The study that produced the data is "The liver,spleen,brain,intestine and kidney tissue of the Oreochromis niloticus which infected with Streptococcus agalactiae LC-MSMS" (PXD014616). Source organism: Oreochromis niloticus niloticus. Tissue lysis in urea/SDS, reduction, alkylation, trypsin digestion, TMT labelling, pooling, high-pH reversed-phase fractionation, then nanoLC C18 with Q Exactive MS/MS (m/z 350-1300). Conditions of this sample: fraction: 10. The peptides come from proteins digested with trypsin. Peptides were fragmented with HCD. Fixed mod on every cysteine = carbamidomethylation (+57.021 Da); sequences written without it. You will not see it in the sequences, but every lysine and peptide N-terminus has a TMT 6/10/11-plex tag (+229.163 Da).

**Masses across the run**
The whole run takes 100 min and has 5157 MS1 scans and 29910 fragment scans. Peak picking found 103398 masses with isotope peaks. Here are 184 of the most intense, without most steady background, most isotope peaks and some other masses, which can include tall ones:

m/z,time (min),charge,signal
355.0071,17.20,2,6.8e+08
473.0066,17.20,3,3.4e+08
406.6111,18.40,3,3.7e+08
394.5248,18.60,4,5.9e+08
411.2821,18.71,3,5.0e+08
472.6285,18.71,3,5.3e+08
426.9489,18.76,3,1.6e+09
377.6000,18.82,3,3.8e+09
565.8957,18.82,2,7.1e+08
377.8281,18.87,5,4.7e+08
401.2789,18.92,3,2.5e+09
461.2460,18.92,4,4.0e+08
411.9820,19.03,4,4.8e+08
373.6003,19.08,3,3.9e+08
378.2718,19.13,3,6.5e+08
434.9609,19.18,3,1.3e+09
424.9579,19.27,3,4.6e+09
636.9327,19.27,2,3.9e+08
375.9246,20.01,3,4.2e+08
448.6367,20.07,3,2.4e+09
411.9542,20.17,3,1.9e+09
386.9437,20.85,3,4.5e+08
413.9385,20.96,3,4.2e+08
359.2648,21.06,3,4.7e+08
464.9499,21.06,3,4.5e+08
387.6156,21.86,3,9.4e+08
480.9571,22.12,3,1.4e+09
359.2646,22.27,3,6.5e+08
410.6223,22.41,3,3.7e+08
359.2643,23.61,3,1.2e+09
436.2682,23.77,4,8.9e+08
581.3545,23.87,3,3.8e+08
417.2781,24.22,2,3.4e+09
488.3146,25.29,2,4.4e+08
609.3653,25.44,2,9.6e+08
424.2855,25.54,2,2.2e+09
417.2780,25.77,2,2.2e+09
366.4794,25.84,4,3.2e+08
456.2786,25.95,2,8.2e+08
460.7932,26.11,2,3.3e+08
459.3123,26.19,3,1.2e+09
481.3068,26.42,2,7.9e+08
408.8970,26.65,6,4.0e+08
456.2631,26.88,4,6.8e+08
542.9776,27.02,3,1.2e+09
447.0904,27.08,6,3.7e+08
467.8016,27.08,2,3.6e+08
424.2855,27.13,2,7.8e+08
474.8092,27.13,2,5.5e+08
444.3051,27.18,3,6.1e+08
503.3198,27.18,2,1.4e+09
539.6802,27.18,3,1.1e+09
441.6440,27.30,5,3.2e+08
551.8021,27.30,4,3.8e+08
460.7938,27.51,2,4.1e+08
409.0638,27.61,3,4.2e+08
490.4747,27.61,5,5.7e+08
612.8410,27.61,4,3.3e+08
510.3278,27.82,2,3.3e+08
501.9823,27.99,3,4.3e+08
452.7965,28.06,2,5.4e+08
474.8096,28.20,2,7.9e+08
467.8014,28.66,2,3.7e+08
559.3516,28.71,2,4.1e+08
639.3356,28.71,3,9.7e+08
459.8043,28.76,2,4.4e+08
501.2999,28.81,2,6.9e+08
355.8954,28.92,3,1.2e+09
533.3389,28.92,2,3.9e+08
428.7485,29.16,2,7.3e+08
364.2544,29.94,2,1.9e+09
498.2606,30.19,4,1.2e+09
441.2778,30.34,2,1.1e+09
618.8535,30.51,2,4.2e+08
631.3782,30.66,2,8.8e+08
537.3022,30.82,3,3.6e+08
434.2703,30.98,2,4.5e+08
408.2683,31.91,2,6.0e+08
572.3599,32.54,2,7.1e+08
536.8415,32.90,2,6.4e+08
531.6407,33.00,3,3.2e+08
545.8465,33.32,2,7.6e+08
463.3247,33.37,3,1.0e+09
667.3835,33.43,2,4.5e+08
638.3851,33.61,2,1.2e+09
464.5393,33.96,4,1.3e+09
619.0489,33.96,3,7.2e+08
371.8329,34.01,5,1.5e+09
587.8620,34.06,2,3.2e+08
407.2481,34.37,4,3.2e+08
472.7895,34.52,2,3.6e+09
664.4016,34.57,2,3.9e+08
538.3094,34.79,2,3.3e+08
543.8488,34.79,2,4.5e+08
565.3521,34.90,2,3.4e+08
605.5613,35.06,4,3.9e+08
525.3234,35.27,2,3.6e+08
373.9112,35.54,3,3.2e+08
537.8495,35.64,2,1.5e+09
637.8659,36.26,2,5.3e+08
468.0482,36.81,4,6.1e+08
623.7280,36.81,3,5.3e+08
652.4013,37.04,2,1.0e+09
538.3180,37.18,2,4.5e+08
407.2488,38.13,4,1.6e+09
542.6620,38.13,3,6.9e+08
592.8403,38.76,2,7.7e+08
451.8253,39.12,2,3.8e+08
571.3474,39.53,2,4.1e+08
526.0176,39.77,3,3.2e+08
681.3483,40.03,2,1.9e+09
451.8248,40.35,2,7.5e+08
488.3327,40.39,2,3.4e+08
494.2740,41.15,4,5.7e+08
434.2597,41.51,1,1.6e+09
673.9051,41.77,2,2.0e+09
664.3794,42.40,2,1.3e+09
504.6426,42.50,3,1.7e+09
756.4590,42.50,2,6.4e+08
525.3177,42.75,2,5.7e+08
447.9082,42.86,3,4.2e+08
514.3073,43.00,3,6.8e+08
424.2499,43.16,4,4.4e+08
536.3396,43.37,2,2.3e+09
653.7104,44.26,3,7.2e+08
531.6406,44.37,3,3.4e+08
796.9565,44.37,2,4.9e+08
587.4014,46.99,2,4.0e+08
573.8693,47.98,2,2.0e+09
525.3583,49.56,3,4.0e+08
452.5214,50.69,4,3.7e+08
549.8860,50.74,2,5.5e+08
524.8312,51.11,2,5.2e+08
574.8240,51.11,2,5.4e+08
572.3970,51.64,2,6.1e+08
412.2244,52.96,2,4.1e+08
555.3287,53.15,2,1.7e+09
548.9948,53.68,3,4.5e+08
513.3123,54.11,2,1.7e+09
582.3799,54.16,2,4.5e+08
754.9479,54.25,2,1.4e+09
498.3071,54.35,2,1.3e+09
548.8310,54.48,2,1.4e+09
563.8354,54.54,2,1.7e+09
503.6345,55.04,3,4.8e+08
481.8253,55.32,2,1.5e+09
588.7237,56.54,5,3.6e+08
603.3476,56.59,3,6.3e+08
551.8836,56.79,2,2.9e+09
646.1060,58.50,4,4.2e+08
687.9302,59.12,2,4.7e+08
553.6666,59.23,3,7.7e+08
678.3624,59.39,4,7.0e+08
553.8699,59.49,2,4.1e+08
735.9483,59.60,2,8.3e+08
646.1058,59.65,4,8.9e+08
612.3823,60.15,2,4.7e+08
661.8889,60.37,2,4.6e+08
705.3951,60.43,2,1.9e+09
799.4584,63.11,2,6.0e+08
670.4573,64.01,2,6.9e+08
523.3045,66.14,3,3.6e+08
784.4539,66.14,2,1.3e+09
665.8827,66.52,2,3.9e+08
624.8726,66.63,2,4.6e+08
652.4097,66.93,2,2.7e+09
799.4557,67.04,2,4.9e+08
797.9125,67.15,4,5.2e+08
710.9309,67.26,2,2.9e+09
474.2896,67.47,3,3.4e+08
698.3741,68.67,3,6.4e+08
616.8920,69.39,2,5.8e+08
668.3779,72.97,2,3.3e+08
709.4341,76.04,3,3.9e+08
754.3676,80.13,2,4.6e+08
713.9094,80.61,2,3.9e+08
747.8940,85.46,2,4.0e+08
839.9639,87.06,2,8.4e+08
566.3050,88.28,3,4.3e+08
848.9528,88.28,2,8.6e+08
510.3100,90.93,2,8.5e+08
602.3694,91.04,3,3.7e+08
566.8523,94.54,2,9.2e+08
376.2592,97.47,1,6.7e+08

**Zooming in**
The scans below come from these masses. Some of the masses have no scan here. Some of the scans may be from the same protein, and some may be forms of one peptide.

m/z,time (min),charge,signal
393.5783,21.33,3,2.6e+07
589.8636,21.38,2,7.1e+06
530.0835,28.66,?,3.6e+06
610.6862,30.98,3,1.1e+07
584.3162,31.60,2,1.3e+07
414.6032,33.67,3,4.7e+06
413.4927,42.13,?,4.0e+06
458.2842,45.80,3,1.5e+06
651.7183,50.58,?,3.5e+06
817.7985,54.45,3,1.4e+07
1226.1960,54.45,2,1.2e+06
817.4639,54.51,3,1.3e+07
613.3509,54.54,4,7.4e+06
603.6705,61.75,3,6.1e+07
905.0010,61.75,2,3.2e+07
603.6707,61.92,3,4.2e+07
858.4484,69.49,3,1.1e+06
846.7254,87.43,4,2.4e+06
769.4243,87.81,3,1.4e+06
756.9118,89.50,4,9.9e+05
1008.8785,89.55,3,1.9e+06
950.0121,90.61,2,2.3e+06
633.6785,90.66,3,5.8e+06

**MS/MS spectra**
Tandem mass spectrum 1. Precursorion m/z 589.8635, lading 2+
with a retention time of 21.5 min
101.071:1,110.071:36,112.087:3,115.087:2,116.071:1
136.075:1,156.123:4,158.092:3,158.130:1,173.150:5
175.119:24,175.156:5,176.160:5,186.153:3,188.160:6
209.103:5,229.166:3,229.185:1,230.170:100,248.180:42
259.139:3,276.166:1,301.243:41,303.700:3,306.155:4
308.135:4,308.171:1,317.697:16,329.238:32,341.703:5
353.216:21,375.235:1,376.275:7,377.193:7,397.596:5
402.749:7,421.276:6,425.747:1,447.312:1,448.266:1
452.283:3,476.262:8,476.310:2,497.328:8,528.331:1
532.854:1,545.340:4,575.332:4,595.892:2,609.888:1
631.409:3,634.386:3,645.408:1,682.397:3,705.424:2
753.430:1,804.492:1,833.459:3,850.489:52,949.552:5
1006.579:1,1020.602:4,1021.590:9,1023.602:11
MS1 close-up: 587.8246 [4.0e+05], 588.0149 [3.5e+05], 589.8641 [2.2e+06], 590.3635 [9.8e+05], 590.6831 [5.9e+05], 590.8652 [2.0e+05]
Matched peaks: y1 = 175.119; y2 = 276.166; y3 = 375.235; y5 = 545.340; y6 = 682.397; y6++ = 341.703; y7 = 753.430; y8 = 850.489; y8++ = 425.747; b1 = 329.238; b3 = 497.328; b4 = 634.386; b4++ = 317.697; b5 = 705.424; b5++ = 353.216; b6 = 804.492; b6++ = 402.749; b7++ = 452.283; y1-NH3 = 158.092; y2-NH3 = 259.139; y8-NH3 = 833.459; a1 = 301.243; AH internal = 209.103; PAH internal = 306.155; HAV internal = 308.171; PAHA internal = 377.193; PAHAV internal = 476.262; PAHAVV internal = 575.332; imm H = 110.071; imm R-NH3 = 112.087; cleaved tag = 230.170
Assignment: VPAHAVVTR (99%)

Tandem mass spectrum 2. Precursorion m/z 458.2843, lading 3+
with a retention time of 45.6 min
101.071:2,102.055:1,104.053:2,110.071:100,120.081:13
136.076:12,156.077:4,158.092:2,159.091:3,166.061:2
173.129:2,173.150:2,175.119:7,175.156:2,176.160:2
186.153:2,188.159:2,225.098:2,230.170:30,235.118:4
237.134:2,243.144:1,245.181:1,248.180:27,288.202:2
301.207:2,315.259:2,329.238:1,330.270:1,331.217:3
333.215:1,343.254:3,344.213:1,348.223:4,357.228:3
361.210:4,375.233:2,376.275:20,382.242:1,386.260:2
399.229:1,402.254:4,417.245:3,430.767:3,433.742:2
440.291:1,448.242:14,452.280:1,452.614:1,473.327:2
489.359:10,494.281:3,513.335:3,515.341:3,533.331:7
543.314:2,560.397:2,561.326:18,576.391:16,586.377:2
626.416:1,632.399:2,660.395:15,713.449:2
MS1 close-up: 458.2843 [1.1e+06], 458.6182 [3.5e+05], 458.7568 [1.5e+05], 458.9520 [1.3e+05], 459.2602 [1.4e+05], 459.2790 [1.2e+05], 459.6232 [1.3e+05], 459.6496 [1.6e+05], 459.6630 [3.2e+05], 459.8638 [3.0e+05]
Matched peaks: y1 = 376.275; y2 = 489.359; y2++ = 245.181; y3 = 576.391; y4 = 713.449; y4++ = 357.228; b1 = 361.210; b2 = 448.242; b3 = 561.326; b4 = 660.395; b5++ = 399.229; y4-H2O++ = 348.223; b3-H2O = 543.314; b6-H2O++ = 433.742; a1 = 333.215; a3 = 533.331; a4 = 632.399; p-H2O+++ = 452.280; HS internal = 225.098; VH internal = 237.134; imm M = 104.053; imm H = 110.071; cleaved tag = 230.170; p-H2O+++ M+1 = 452.614
Assignment: MSIVHSLK (99%)

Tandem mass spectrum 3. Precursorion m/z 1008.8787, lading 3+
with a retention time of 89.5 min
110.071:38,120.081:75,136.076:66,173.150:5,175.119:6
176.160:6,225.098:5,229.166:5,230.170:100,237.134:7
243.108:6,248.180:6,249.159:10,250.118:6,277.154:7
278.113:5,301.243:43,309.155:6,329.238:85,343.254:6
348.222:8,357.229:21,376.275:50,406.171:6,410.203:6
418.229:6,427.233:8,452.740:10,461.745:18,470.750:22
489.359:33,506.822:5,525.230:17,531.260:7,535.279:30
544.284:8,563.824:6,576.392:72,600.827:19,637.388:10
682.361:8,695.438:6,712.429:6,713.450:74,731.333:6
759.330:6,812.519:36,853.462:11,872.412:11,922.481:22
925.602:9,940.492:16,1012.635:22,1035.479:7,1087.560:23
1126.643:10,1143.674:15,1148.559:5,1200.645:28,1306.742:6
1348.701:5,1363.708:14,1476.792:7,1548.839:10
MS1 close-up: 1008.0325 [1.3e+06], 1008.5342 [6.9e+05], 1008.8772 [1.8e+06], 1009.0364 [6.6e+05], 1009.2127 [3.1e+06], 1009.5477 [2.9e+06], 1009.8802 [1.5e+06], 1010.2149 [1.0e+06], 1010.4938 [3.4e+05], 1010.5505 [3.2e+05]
Relative to scan 2, the neutral mass is about 1651.78 Da heavier. The peaks in common include scan 2's y1, y2, y3, y4 and y4++.
Matched peaks: y1 = 376.275; y2 = 489.359; y3 = 576.392; y4 = 713.450; y4++ = 357.229; y5 = 812.519; y6 = 925.602; y7 = 1012.635; y7++ = 506.822; y8 = 1143.674; y9 = 1306.742; y12 = 1548.839; y22++ = 1348.701; b1 = 329.238; b4 = 637.388; b6 = 853.462; b7 = 940.492; b8 = 1087.560; b9 = 1200.645; b10 = 1363.708; b11 = 1476.792; y4-H2O = 695.438; y4-H2O++ = 348.222; y8-NH3 = 1126.643; y8-NH3++ = 563.824; b7-H2O = 922.481; a1 = 301.243; HS internal = 225.098; VH internal = 237.134; GAN internal = 243.108; LY-CO internal = 249.159; NY-CO internal = 250.118; LY internal = 277.154; NY internal = 278.113; PPN internal = 309.155; GANY internal = 406.171; PPNT internal = 410.203; PPNTD internal = 525.230; imm H = 110.071; imm F = 120.081; imm Y = 136.076; cleaved tag = 230.170
Assignment: VPPNTDSFLYLGANYMSIVHSLK (99%)

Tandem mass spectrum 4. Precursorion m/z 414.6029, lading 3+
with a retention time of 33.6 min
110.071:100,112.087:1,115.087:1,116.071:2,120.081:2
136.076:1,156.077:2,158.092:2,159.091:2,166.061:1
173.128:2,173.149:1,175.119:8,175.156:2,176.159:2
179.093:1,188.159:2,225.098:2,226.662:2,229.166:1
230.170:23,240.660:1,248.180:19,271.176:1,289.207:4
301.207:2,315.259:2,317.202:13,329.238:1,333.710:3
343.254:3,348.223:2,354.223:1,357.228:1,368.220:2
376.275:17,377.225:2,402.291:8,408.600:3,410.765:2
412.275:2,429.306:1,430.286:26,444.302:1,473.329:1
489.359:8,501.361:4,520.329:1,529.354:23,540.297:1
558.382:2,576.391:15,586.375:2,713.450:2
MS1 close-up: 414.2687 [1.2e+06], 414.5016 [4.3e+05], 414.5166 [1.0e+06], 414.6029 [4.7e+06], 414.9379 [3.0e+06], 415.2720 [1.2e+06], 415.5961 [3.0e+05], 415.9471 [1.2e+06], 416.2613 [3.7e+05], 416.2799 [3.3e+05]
Relative to scan 2, this peptide measures about 131.04 Da lighter. The peaks in common include that scan's y1, y2, y3, y4 and y4++. Shifted by that mass, divided by the ion's charge: that scan's b2 to 317.202 (b1 here), b3 to 430.286 (b2 here), b4 to 529.354 (b3 here), b5++ to 333.710 (b4++ here).
Matched peaks: y1 = 376.275; y2 = 489.359; y3 = 576.391; y4 = 713.450; y4++ = 357.228; b1 = 317.202; b2 = 430.286; b3 = 529.354; b4++ = 333.710; b5++ = 377.225; y3-H2O = 558.382; y4-H2O++ = 348.223; b2-H2O = 412.275; b5-H2O++ = 368.220; a1 = 289.207; a2 = 402.291; a3 = 501.361; p-H2O+++ = 408.600; HS internal = 225.098; imm H = 110.071; cleaved tag = 230.170
Assignment: SIVHSLK (99%)

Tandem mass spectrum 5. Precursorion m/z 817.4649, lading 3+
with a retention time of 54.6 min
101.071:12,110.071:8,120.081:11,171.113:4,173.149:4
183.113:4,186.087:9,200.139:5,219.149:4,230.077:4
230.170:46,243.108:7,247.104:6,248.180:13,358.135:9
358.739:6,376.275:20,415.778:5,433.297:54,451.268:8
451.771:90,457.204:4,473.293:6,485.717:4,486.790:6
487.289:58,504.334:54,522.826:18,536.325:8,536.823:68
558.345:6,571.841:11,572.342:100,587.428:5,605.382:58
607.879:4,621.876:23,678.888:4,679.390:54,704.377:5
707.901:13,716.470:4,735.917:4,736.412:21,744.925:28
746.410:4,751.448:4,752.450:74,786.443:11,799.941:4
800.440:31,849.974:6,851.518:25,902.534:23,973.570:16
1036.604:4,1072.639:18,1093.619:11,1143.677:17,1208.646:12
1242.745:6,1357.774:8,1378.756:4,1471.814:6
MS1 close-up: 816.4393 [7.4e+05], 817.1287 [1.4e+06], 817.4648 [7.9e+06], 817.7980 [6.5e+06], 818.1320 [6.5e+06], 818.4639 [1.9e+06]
Matched peaks: y1 = 376.275; y2 = 433.297; y3 = 504.334; y4 = 605.382; y5 = 752.450; y6 = 851.518; y8 = 1036.604; y9 = 1093.619; y10 = 1208.646; y12 = 1378.756; b1 = 587.428; b2 = 716.470; b2++ = 358.739; b4 = 902.534; b4++ = 451.771; b5 = 973.570; b5++ = 487.289; b6 = 1072.639; b6++ = 536.823; b7 = 1143.677; b7++ = 572.342; b8 = 1242.745; b8++ = 621.876; b9 = 1357.774; b9++ = 679.390; b10++ = 707.901; b11 = 1471.814; b11++ = 736.412; b12++ = 800.440; b13++ = 849.974; AV internal = 171.113; GQ internal = 186.087; DGG internal = 230.077; GGQ internal = 243.108; DGGQ internal = 358.135; imm Q = 101.071; imm F = 120.081; cleaved tag = 230.170
Assignment: KEADAVAVDGGQVFTAGK (99%)

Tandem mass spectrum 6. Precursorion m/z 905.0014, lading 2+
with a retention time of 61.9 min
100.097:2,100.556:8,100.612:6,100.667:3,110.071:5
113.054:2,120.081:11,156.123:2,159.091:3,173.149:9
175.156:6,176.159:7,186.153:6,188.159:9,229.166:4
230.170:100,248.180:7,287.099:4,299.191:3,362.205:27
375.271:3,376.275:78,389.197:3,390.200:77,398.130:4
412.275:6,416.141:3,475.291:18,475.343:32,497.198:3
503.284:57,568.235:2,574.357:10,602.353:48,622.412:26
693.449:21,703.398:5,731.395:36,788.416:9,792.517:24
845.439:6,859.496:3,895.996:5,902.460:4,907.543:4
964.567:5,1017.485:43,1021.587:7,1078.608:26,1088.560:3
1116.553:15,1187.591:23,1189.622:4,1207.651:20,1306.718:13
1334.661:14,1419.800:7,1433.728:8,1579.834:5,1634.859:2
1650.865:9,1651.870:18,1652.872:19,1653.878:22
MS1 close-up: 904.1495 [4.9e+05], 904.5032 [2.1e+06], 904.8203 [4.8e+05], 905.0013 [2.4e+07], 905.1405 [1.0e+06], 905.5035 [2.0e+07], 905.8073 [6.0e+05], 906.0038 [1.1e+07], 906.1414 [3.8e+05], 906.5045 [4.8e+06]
Matched peaks: y1 = 376.275; y2 = 475.343; y3 = 622.412; y4 = 693.449; y5 = 792.517; y6 = 907.543; y7 = 964.567; y8 = 1021.587; y9 = 1078.608; y10 = 1207.651; y11 = 1306.718; y12 = 1419.800; b1 = 390.200; b2 = 503.284; b3 = 602.353; b4 = 731.395; b5 = 788.416; b6 = 845.439; b7 = 902.460; b8 = 1017.485; b9 = 1116.553; b10 = 1187.591; b11 = 1334.661; b12 = 1433.728; a1 = 362.205; a2 = 475.291; a3 = 574.357; a4 = 703.398; a9 = 1088.560; p-H2O++ = 895.996; GGGD internal = 287.099; imm F = 120.081; cleaved tag = 230.170
Assignment: CLVEGGGDVAFVK (99%)

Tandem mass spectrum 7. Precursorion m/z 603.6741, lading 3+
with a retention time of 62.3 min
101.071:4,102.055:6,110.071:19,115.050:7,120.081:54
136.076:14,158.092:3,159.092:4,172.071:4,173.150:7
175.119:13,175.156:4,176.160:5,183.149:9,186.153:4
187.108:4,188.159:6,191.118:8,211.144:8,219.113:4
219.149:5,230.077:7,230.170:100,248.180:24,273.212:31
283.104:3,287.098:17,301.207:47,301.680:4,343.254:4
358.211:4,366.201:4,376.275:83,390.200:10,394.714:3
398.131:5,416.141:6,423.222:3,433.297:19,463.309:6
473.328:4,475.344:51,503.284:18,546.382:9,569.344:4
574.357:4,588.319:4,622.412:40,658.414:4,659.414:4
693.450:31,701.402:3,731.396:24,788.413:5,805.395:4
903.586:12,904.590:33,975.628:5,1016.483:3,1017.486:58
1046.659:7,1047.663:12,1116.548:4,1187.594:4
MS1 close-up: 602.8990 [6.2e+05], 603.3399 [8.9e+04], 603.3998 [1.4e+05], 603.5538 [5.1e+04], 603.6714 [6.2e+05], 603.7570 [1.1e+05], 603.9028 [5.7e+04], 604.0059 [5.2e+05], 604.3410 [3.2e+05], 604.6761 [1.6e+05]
Same neutral mass as scan 6, at another charge and at about the same time. Recurring here: scan 6's b5, b8, b9, b10, y1, y2, y3 and y4.
Matched peaks: y1 = 376.275; y2 = 475.344; y3 = 622.412; y4 = 693.450; b1 = 390.200; b2 = 503.284; b4 = 731.396; b5 = 788.413; b8 = 1017.486; b9 = 1116.548; b10 = 1187.594; y12-H2O++ = 701.402; a3 = 574.357; GG internal = 115.050; GGG internal = 172.071; AF-CO internal = 191.118; AF internal = 219.113; GGD internal = 230.077; GGGD internal = 287.098; imm E = 102.055; imm F = 120.081; cleaved tag = 230.170
Assignment: CLVEGGGDVAFVK (90%)

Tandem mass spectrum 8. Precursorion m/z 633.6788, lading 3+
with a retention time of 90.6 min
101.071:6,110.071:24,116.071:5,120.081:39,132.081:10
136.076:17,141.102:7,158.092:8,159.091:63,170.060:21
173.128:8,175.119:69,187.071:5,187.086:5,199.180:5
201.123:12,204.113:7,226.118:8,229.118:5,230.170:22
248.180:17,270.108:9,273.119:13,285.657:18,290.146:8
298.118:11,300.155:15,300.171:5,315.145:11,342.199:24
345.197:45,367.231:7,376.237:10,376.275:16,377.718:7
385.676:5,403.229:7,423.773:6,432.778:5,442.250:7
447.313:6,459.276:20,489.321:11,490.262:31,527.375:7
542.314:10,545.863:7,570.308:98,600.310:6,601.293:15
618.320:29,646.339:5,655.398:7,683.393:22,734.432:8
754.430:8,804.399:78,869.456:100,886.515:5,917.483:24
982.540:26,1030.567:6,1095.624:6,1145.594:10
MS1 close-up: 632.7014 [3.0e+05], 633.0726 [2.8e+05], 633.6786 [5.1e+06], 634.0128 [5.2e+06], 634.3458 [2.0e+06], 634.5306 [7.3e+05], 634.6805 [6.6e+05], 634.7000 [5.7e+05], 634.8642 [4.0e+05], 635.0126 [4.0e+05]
Matched peaks: y1 = 175.119; y2 = 290.146; y3 = 403.229; y4 = 490.262; y5 = 618.320; y6 = 804.399; y7 = 917.483; y8 = 1030.567; y9 = 1145.594; b1 = 345.197; b2 = 442.250; b3 = 570.308; b4 = 683.393; b5 = 754.430; b6 = 869.456; b7 = 982.540; b8 = 1095.624; y1-NH3 = 158.092; y2-NH3 = 273.119; y5-H2O = 600.310; y5-NH3 = 601.293; a3 = 542.314; a4 = 655.398; SL-CO internal = 173.128; AD internal = 187.071; SL internal = 201.123; PQ internal = 226.118; DL internal = 229.118; LAD internal = 300.155; IW internal = 300.171; WQ internal = 315.145; DLI internal = 342.199; imm Q = 101.071; imm W = 159.091; cleaved tag = 230.170
Assignment: DPQLADLIWQSLDR (99%)

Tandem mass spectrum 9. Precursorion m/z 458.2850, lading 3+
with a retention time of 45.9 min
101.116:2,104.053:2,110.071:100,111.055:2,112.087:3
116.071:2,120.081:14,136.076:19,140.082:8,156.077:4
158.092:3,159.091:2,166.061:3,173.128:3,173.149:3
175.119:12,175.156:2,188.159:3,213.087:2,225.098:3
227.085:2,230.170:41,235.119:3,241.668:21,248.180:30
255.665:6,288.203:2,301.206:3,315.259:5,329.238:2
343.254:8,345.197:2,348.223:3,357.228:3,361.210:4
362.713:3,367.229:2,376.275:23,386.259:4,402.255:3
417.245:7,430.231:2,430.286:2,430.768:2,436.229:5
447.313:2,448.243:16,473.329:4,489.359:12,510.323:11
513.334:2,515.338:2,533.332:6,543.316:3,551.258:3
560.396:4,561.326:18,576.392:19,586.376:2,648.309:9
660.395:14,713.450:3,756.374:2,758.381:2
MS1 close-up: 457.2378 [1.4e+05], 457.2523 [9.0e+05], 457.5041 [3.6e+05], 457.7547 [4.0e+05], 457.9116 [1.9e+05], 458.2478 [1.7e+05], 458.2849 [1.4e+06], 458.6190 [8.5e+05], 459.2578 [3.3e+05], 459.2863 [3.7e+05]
Same precursor as scan 2 and at about the same time. Recurring here: that scan's b2, b3, b4, y1, y2, y3, y4 and y4++.
Matched peaks: y1 = 376.275; y2 = 489.359; y3 = 576.392; y4 = 713.450; y4++ = 357.228; b1 = 361.210; b2 = 448.243; b3 = 561.326; b4 = 660.395; y4-H2O++ = 348.223; b2-H2O = 430.231; b3-H2O = 543.316; a3 = 533.332; HS internal = 225.098; imm M = 104.053; imm H = 110.071; cleaved tag = 230.170
Assignment: MSIVHSLK (99%)

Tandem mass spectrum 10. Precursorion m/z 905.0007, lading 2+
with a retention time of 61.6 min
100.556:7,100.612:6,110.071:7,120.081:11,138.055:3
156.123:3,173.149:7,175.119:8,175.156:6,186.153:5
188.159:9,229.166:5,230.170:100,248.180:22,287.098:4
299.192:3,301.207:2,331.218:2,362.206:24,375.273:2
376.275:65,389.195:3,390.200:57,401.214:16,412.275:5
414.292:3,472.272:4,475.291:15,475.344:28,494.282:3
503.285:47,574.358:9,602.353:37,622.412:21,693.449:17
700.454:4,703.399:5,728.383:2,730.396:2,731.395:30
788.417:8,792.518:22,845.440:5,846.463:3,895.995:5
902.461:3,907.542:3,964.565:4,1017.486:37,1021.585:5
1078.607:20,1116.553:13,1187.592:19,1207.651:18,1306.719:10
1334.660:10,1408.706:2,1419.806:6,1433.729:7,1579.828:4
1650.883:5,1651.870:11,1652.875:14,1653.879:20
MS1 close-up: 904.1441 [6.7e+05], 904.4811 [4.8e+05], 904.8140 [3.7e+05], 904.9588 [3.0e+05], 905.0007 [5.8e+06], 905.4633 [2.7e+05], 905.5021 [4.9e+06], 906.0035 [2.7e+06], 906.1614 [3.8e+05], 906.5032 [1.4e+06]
The same precursor as scan 6 and at about the same time. Recurring here: scan 6's y5, y6, y7, y8, y9, y10, y11 and y12.
Matched peaks: y1 = 376.275; y2 = 475.344; y3 = 622.412; y4 = 693.449; y5 = 792.518; y6 = 907.542; y7 = 964.565; y8 = 1021.585; y9 = 1078.607; y10 = 1207.651; y11 = 1306.719; y12 = 1419.806; b1 = 390.200; b2 = 503.285; b3 = 602.353; b4 = 731.395; b5 = 788.417; b6 = 845.440; b7 = 902.461; b8 = 1017.486; b9 = 1116.553; b10 = 1187.592; b11 = 1334.660; b12 = 1433.729; a1 = 362.206; a2 = 475.291; a3 = 574.358; a4 = 703.399; p-H2O++ = 895.995; GGGD internal = 287.098; imm F = 120.081; cleaved tag = 230.170
Assignment: CLVEGGGDVAFVK (99%)

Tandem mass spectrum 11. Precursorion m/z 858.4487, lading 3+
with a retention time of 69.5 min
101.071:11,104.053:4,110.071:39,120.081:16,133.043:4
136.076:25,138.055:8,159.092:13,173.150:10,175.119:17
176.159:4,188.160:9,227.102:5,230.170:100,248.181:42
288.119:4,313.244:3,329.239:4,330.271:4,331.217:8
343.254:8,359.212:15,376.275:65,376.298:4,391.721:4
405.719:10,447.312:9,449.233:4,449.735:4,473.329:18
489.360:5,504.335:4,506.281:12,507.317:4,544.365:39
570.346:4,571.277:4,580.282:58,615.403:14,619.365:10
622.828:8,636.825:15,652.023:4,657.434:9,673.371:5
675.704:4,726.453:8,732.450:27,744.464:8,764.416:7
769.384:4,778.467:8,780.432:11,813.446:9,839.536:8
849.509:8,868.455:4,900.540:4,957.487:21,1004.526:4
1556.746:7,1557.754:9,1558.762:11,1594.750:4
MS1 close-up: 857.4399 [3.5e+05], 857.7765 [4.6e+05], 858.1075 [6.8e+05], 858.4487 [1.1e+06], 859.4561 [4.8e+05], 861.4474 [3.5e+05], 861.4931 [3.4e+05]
Matched peaks: y1 = 376.275; y2 = 447.312; y3 = 544.365; y4 = 615.403; y5 = 778.467; y6 = 849.509; b1 = 329.239; b4 = 673.371; b5++ = 405.719; b6++ = 449.233; b8++ = 580.282; b9++ = 636.825; b8-H2O++ = 571.277; SEA internal = 288.119; imm Q = 101.071; imm H = 110.071; imm F = 120.081; imm Y = 136.076; cleaved tag = 230.170; b6++ M+1 = 449.735
Assignment: VQTDHSFN[Deamidated]LFSSEAYAPAK via the M+2 peak (90%)

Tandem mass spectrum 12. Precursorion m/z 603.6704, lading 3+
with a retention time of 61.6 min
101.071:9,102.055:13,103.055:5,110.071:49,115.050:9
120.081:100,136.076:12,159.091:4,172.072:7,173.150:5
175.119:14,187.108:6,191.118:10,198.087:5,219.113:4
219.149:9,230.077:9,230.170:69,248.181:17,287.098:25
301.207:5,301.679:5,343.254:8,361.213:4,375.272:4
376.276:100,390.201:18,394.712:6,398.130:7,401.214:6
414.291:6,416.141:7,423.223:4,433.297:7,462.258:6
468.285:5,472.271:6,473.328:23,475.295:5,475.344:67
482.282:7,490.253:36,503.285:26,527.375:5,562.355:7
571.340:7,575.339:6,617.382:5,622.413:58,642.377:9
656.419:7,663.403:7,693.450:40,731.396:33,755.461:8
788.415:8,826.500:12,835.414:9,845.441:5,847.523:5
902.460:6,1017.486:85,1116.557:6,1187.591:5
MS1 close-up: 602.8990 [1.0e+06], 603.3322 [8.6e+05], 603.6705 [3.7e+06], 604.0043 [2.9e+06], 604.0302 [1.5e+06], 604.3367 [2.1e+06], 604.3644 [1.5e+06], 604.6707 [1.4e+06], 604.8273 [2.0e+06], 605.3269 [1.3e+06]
The same neutral mass as scan 6, in a different charge state and at about the same time. The peaks in common include scan 6's b7, b8, b9, b10, y1, y2, y3 and y4.
Matched peaks: y1 = 376.276; y2 = 475.344; y3 = 622.413; y4 = 693.450; b1 = 390.201; b2 = 503.285; b4 = 731.396; b5 = 788.415; b6 = 845.441; b7 = 902.460; b8 = 1017.486; b9 = 1116.557; b10 = 1187.591; a2 = 475.295; GG internal = 115.050; GGG internal = 172.072; AF-CO internal = 191.118; AF internal = 219.113; GGD internal = 230.077; GGGD internal = 287.098; imm E = 102.055; imm F = 120.081; cleaved tag = 230.170
Assignment: CLVEGGGDVAFVK (99%)

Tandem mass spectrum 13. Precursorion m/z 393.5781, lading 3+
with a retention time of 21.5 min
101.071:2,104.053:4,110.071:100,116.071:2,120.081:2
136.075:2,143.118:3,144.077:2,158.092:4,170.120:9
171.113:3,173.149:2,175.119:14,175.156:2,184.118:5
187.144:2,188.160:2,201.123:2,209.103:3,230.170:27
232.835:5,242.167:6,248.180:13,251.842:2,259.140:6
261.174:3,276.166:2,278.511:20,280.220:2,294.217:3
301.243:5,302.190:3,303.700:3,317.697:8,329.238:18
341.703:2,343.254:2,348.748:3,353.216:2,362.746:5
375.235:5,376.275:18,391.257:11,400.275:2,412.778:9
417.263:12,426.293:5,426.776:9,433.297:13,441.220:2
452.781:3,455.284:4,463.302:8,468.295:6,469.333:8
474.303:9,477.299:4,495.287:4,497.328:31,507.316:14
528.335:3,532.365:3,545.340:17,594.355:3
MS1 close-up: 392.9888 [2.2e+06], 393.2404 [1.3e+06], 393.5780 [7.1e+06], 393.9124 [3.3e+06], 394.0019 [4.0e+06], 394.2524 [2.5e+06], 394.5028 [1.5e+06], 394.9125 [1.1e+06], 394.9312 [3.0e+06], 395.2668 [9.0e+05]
Same neutral mass as scan 1, in a different charge state and at about the same time. Recurring here: scan 1's b3, b4++, b5++, y1, y2, y3, y5 and y6++.
Matched peaks: y1 = 175.119; y2 = 276.166; y3 = 375.235; y4 = 474.303; y5 = 545.340; y6++ = 341.703; b1 = 329.238; b2 = 426.293; b3 = 497.328; b4++ = 317.697; b5++ = 353.216; y1-NH3 = 158.092; y2-NH3 = 259.140; a1 = 301.243; a3 = 469.333; AV-CO internal = 143.118; AV internal = 171.113; VT internal = 201.123; AH internal = 209.103; imm H = 110.071; cleaved tag = 230.170
Assignment: VPAHAVVTR (99%)

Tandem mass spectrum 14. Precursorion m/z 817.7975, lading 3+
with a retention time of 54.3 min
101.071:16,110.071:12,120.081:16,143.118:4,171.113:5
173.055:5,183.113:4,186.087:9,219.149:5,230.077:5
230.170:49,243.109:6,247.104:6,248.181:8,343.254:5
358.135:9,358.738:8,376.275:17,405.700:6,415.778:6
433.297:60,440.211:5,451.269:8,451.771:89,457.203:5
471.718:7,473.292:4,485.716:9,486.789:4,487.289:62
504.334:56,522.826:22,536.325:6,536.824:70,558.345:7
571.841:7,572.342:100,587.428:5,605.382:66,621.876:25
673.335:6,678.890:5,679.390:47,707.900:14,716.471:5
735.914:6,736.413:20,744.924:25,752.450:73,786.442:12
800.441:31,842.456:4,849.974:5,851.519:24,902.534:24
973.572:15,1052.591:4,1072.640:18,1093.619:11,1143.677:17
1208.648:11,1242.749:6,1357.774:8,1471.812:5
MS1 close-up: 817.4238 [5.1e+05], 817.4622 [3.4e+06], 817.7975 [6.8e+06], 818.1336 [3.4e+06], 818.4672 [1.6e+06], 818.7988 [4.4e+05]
Matched peaks: y1 = 376.275; y2 = 433.297; y3 = 504.334; y4 = 605.382; y5 = 752.450; y6 = 851.519; y9 = 1093.619; y10 = 1208.648; b1 = 587.428; b2 = 716.471; b2++ = 358.738; b4 = 902.534; b4++ = 451.771; b5 = 973.572; b5++ = 487.289; b6 = 1072.640; b6++ = 536.824; b7 = 1143.677; b7++ = 572.342; b8 = 1242.749; b8++ = 621.876; b9 = 1357.774; b9++ = 679.390; b10++ = 707.900; b11 = 1471.812; b11++ = 736.413; b12++ = 800.441; b13++ = 849.974; AV-CO internal = 143.118; AV internal = 171.113; DG internal = 173.055; GQ internal = 186.087; DGG internal = 230.077; GGQ internal = 243.109; DGGQ internal = 358.135; imm Q = 101.071; imm F = 120.081; cleaved tag = 230.170
Assignment: KEADAVAVDGGQVFTAGK via the M+1 peak (99%)

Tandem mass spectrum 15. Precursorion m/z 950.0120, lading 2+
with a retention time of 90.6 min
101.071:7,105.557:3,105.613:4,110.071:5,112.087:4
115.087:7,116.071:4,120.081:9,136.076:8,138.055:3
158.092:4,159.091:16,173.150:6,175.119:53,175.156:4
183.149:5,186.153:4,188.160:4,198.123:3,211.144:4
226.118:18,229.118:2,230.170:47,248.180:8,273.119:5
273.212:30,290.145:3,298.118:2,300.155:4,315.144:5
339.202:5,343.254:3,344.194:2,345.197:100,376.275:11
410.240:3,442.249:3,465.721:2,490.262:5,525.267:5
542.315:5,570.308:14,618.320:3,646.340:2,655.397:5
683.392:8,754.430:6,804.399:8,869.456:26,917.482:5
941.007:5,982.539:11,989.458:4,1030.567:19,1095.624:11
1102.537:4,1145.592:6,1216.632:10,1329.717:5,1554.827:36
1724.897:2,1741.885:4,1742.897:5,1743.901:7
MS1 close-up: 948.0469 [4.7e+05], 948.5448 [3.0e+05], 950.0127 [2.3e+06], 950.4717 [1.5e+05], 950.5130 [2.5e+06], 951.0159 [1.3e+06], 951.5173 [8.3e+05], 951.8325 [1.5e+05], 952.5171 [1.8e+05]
The same neutral mass as scan 8, at another charge and at about the same time. Recurring here: that scan's y1, y2, y4, y5, y6, y7, y8 and y9.
Matched peaks: y1 = 175.119; y2 = 290.145; y4 = 490.262; y5 = 618.320; y6 = 804.399; y7 = 917.482; y8 = 1030.567; y9 = 1145.592; y10 = 1216.632; y11 = 1329.717; y13 = 1554.827; b1 = 345.197; b2 = 442.249; b3 = 570.308; b4 = 683.392; b5 = 754.430; b6 = 869.456; b7 = 982.539; b8 = 1095.624; b13 = 1724.897; y1-NH3 = 158.092; y2-NH3 = 273.119; a3 = 542.315; a4 = 655.397; p-H2O++ = 941.007; PQ-CO internal = 198.123; PQ internal = 226.118; DL internal = 229.118; LAD internal = 300.155; WQ internal = 315.144; PQL internal = 339.202; PQLA internal = 410.240; PQLAD internal = 525.267; imm Q = 101.071; imm R-NH3 = 112.087; imm W = 159.091; cleaved tag = 230.170
Assignment: DPQLADLIWQSLDR (99%)

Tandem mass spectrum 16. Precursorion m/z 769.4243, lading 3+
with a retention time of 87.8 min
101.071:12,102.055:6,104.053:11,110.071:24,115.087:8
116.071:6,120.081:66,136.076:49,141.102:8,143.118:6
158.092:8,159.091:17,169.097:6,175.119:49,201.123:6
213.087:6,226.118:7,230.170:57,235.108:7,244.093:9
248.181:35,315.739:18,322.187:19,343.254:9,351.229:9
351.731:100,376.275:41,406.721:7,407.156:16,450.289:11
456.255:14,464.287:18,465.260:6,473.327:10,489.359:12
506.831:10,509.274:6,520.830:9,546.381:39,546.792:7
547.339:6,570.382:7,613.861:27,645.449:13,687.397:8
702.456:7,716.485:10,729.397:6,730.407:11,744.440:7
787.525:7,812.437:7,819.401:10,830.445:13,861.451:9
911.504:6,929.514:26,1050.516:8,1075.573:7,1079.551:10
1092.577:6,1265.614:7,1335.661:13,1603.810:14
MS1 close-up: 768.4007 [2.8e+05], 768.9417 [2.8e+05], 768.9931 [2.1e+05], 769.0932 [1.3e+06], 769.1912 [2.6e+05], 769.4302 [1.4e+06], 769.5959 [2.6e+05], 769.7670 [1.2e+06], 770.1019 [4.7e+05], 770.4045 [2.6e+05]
Matched peaks: y1 = 175.119; y6 = 819.401; y8 = 1079.551; y10 = 1265.614; y13 = 1603.810; b2 = 702.456; b2++ = 351.731; b4++ = 464.287; b5++ = 520.830; b7++ = 613.861; b8++ = 687.397; y1-NH3 = 158.092; b6-H2O++ = 547.339; imm Q = 101.071; imm E = 102.055; imm F = 120.081; imm W = 159.091; cleaved tag = 230.170
Assignment: KDPQLADFIWETLDR via the M+1 peak (99%)

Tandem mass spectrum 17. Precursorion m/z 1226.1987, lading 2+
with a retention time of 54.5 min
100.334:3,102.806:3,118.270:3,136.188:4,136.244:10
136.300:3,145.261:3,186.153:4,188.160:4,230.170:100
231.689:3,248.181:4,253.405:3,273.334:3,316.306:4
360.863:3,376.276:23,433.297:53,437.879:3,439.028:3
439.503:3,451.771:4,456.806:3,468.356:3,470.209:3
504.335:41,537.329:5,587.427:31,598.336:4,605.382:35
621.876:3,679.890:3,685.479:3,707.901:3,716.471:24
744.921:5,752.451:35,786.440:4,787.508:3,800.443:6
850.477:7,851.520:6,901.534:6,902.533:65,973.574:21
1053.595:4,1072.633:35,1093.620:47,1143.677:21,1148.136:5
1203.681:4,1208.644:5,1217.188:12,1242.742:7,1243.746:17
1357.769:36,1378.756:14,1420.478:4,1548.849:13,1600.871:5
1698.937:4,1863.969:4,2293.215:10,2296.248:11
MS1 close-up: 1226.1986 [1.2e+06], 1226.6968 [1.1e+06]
Matched peaks: y1 = 376.276; y2 = 433.297; y3 = 504.335; y4 = 605.382; y5 = 752.451; y6 = 851.520; y9 = 1093.620; y10 = 1208.644; y12 = 1378.756; y14 = 1548.849; y17 = 1863.969; b1 = 587.427; b2 = 716.471; b3 = 787.508; b4 = 902.533; b5 = 973.574; b6 = 1072.633; b7 = 1143.677; b8 = 1242.742; b9 = 1357.769; b10++ = 707.901; b12++ = 800.443; b13 = 1698.937; p-NH3++ = 1217.188; cleaved tag = 230.170; b8 M+1 = 1243.746
Assignment: KEADAVAVDGGQVFTAGK via the M+1 peak (99%)

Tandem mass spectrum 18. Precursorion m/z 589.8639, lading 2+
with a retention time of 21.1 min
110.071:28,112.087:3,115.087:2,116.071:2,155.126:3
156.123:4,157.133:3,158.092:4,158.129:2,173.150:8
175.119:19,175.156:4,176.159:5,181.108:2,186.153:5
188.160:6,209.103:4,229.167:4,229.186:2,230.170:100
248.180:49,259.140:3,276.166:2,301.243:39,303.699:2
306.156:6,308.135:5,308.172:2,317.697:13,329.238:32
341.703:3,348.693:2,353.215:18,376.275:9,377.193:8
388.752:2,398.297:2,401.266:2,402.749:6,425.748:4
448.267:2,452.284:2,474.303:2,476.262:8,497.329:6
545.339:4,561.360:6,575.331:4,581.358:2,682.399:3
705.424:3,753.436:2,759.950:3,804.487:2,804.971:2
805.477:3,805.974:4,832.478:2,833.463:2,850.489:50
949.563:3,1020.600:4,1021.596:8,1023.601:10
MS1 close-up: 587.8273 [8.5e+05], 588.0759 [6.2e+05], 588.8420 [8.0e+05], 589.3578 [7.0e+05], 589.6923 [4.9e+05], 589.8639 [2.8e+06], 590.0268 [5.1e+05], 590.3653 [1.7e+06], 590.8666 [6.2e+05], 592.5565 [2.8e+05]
Same neutral mass as scan 13, in a different charge state and at about the same time. The peaks in common include that scan's b3, b4++, b5++, y1, y2, y4, y5 and y6++.
Matched peaks: y1 = 175.119; y2 = 276.166; y4 = 474.303; y5 = 545.339; y6 = 682.399; y6++ = 341.703; y7 = 753.436; y8 = 850.489; y8++ = 425.748; b1 = 329.238; b3 = 497.329; b4++ = 317.697; b5 = 705.424; b5++ = 353.215; b6 = 804.487; b6++ = 402.749; b7++ = 452.284; y1-NH3 = 158.092; y2-NH3 = 259.140; y8-H2O = 832.478; y8-NH3 = 833.463; a1 = 301.243; a2 = 398.297; AH-CO internal = 181.108; AH internal = 209.103; PAH internal = 306.156; HAV internal = 308.172; PAHA internal = 377.193; PAHAV internal = 476.262; PAHAVV internal = 575.331; imm H = 110.071; imm R-NH3 = 112.087; cleaved tag = 230.170
Assignment: VPAHAVVTR (99%)

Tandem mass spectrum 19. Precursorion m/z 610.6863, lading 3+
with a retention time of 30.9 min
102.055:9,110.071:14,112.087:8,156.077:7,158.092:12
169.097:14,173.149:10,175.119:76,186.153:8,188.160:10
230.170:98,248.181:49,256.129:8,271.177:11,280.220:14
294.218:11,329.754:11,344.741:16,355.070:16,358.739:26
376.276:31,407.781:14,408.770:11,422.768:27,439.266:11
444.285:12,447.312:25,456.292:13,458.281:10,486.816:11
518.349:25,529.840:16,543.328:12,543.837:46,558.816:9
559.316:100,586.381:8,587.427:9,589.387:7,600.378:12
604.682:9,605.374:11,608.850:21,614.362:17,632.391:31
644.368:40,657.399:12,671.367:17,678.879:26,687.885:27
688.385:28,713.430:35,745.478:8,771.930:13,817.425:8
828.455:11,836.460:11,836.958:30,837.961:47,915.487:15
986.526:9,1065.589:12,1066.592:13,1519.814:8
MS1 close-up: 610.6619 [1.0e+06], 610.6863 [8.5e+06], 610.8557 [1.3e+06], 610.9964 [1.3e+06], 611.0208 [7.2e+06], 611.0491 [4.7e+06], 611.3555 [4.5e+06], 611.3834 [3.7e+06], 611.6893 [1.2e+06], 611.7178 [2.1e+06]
Matched peaks: y1 = 175.119; y4 = 456.292; y5 = 543.328; y6 = 614.362; y7 = 713.430; y8 = 828.455; y9 = 915.487; y10 = 986.526; b1 = 587.427; b1++ = 294.218; b2++ = 358.739; b3++ = 422.768; b6++ = 559.316; b7++ = 608.850; b8++ = 644.368; b9++ = 687.885; b11++ = 771.930; y1-NH3 = 158.092; y2-NH3 = 271.177; y4-NH3 = 439.266; b9-H2O++ = 678.879; p-H2O+++ = 604.682; PA internal = 169.097; ASP internal = 256.129; imm E = 102.055; imm R-NH3 = 112.087; cleaved tag = 230.170; b9++ M+1 = 688.385
Assignment: KEQASDVASPAIR (99%)

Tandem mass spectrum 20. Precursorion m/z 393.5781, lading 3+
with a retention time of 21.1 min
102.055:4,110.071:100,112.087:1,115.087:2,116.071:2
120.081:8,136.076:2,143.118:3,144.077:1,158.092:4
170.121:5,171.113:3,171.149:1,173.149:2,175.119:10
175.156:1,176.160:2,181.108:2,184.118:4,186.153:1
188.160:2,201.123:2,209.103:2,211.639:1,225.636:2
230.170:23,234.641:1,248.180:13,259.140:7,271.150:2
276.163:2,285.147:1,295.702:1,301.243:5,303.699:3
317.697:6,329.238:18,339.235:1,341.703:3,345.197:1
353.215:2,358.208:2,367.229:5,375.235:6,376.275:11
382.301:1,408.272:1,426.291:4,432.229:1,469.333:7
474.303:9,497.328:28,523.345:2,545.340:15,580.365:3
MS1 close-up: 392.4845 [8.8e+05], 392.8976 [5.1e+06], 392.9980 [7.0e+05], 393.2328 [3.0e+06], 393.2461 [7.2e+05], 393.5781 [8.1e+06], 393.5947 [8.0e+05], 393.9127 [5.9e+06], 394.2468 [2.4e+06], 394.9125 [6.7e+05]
The same precursor as scan 13 and at about the same time. Recurring here: that scan's b4++, b5++, y1, y2, y3, y4, y5 and y6++.
Matched peaks: y1 = 175.119; y2 = 276.163; y3 = 375.235; y4 = 474.303; y5 = 545.340; y6++ = 341.703; b1 = 329.238; b2 = 426.291; b3 = 497.328; b4++ = 317.697; b5++ = 353.215; y1-NH3 = 158.092; y2-NH3 = 259.140; y3-NH3 = 358.208; a1 = 301.243; a3 = 469.333; AV-CO internal = 143.118; AV internal = 171.113; AH-CO internal = 181.108; VT internal = 201.123; AH internal = 209.103; imm H = 110.071; imm R-NH3 = 112.087; cleaved tag = 230.170
Assignment: VPAHAVVTR (99%)

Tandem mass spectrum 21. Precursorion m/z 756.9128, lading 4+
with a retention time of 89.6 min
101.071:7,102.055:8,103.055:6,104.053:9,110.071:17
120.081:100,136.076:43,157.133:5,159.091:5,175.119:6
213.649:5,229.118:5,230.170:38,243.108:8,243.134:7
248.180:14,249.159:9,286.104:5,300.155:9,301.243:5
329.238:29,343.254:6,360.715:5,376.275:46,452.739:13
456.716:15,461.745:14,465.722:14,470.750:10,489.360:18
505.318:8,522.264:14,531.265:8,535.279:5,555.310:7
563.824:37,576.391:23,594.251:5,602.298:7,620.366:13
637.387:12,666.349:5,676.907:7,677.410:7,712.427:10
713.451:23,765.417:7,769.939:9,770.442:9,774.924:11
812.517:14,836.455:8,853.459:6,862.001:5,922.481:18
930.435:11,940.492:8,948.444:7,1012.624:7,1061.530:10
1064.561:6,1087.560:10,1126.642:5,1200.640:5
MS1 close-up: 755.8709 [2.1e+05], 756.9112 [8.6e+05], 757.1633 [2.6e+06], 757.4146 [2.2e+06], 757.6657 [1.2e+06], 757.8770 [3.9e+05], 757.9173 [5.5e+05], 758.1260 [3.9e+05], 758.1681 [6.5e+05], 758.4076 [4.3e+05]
The same neutral mass as scan 3, in a different charge state and at about the same time. The peaks in common include scan 3's b7, b8, b9, y1, y2, y3, y4 and y5.
Matched peaks: y1 = 376.275; y2 = 489.360; y3 = 576.391; y4 = 713.451; y5 = 812.517; y12++ = 774.924; b1 = 329.238; b4 = 637.387; b6 = 853.459; b7 = 940.492; b8 = 1087.560; b9 = 1200.640; y8-NH3 = 1126.642; y8-NH3++ = 563.824; b7-H2O = 922.481; a1 = 301.243; GAN internal = 243.108; imm M = 104.053; imm H = 110.071; imm F = 120.081; imm Y = 136.076; cleaved tag = 230.170
Assignment: VPPNTDSFLYLGANYMSIVHSLK (99%)

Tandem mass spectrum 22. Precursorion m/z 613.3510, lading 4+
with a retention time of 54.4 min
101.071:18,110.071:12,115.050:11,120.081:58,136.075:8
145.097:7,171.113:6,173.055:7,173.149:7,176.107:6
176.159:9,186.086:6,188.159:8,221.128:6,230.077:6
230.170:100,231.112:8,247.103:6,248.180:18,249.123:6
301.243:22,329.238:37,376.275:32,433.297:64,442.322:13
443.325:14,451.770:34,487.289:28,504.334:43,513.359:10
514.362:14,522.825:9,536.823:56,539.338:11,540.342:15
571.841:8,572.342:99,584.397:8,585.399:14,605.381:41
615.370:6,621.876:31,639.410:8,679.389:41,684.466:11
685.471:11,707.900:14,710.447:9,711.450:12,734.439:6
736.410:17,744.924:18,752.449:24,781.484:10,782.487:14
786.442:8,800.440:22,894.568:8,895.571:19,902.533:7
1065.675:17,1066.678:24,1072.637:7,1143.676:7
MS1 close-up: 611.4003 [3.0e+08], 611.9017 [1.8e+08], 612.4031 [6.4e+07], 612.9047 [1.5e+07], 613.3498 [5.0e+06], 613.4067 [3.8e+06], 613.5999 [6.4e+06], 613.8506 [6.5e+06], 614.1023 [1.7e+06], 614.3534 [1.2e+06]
Same neutral mass as scan 5, in a different charge state and at about the same time. Recurring here: scan 5's b10++, b11++, b12++, y1, y2, y3, y4 and y5.
Matched peaks: y1 = 376.275; y2 = 433.297; y3 = 504.334; y4 = 605.381; y5 = 752.449; b4 = 902.533; b4++ = 451.770; b5++ = 487.289; b6 = 1072.637; b6++ = 536.823; b7 = 1143.676; b7++ = 572.342; b8++ = 621.876; b9++ = 679.389; b10++ = 707.900; b11++ = 736.410; b12++ = 800.440; y5-H2O = 734.439; GG internal = 115.050; AV internal = 171.113; DG internal = 173.055; GQ internal = 186.086; FT-CO internal = 221.128; DGG internal = 230.077; FT-H2O internal = 231.112; FT internal = 249.123; imm Q = 101.071; imm F = 120.081; cleaved tag = 230.170
Assignment: KEADAVAVDGGQVFTAGK (99%)

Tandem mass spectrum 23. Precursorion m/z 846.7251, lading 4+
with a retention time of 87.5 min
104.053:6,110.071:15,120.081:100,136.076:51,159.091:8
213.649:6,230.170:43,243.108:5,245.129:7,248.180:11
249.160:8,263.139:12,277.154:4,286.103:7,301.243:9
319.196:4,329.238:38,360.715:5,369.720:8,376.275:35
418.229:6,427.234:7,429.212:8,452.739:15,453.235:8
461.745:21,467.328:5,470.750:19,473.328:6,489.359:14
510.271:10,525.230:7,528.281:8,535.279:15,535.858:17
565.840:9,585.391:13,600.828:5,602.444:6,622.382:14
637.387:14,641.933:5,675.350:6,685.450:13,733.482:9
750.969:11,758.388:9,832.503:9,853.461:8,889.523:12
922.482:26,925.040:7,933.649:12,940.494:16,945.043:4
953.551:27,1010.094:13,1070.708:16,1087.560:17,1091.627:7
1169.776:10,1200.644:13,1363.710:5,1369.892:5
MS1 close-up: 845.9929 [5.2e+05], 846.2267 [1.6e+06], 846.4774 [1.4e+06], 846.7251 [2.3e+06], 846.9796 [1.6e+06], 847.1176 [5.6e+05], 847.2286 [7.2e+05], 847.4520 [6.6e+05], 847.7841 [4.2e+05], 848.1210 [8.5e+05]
Matched peaks: y1 = 376.275; y4 = 933.649; y4++ = 467.328; y5 = 1070.708; y5++ = 535.858; y6 = 1169.776; y6++ = 585.391; y7++ = 641.933; y8 = 1369.892; y8++ = 685.450; y9++ = 750.969; y10++ = 832.503; y11++ = 889.523; y12++ = 925.040; y13++ = 953.551; y14++ = 1010.094; y15++ = 1091.627; b1 = 329.238; b4 = 637.387; b6 = 853.461; b7 = 940.494; b8 = 1087.560; b9 = 1200.644; b10 = 1363.710; y13-NH3++ = 945.043; b7-H2O = 922.482; a1 = 301.243; GAN internal = 243.108; LY-CO internal = 249.160; LY internal = 277.154; PPNTD internal = 525.230; imm M = 104.053; imm H = 110.071; imm F = 120.081; imm Y = 136.076; cleaved tag = 230.170
Assignment: VPPNTDSFLYLGANYMSIVHSLKK via the M+2 peak (98%)

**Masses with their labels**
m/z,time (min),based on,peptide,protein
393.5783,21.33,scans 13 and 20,VPAHAVVTR,Serotransferrin (I3JU26)
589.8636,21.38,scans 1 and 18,VPAHAVVTR,Serotransferrin (I3JU26)
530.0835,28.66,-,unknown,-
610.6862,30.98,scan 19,KEQASDVASPAIR,Serotransferrin (I3JU26)
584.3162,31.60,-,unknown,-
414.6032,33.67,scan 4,SIVHSLK,Serotransferrin (I3JU26)
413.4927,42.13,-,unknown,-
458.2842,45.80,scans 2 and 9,MSIVHSLK,Serotransferrin (I3JU26)
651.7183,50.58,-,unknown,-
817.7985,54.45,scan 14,KEADAVAVDGGQVFTAGK via the M+1 peak,Serotransferrin (I3JU26)
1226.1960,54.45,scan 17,KEADAVAVDGGQVFTAGK via the M+1 peak,Serotransferrin (I3JU26)
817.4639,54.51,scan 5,KEADAVAVDGGQVFTAGK,Serotransferrin (I3JU26)
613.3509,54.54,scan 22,KEADAVAVDGGQVFTAGK,Serotransferrin (I3JU26)
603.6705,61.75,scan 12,CLVEGGGDVAFVK,Serotransferrin (I3JU26)
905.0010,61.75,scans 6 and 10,CLVEGGGDVAFVK,Serotransferrin (I3JU26)
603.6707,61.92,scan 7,CLVEGGGDVAFVK,Serotransferrin (I3JU26)
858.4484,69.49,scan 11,VQTDHSFN[Deamidated]LFSSEAYAPAK via the M+2 peak,Serotransferrin (I3JU26)
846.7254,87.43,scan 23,VPPNTDSFLYLGANYMSIVHSLKK via the M+2 peak,Serotransferrin (I3JU26)
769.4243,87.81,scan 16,KDPQLADFIWETLDR via the M+1 peak,Serotransferrin (I3JU26)
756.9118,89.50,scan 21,VPPNTDSFLYLGANYMSIVHSLK,Serotransferrin (I3JU26)
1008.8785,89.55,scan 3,VPPNTDSFLYLGANYMSIVHSLK,Serotransferrin (I3JU26)
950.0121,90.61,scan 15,DPQLADLIWQSLDR,Serotransferrin (I3JU26)
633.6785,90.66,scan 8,DPQLADLIWQSLDR,Serotransferrin (I3JU26)

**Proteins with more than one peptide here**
- Scans 1, 2, 3, 4, 5, 6, 7, 8, 9, 10, 11, 12, 13, 14, 15, 16, 17, 18, 19, 20, 21, 22 and 23: 11 peptides of Serotransferrin (LOC106097915, I3JU26). These scans cover residues 254-262, 264-277, 310-345, 390-407, 590-623 and 861-873 of its 1021 residues.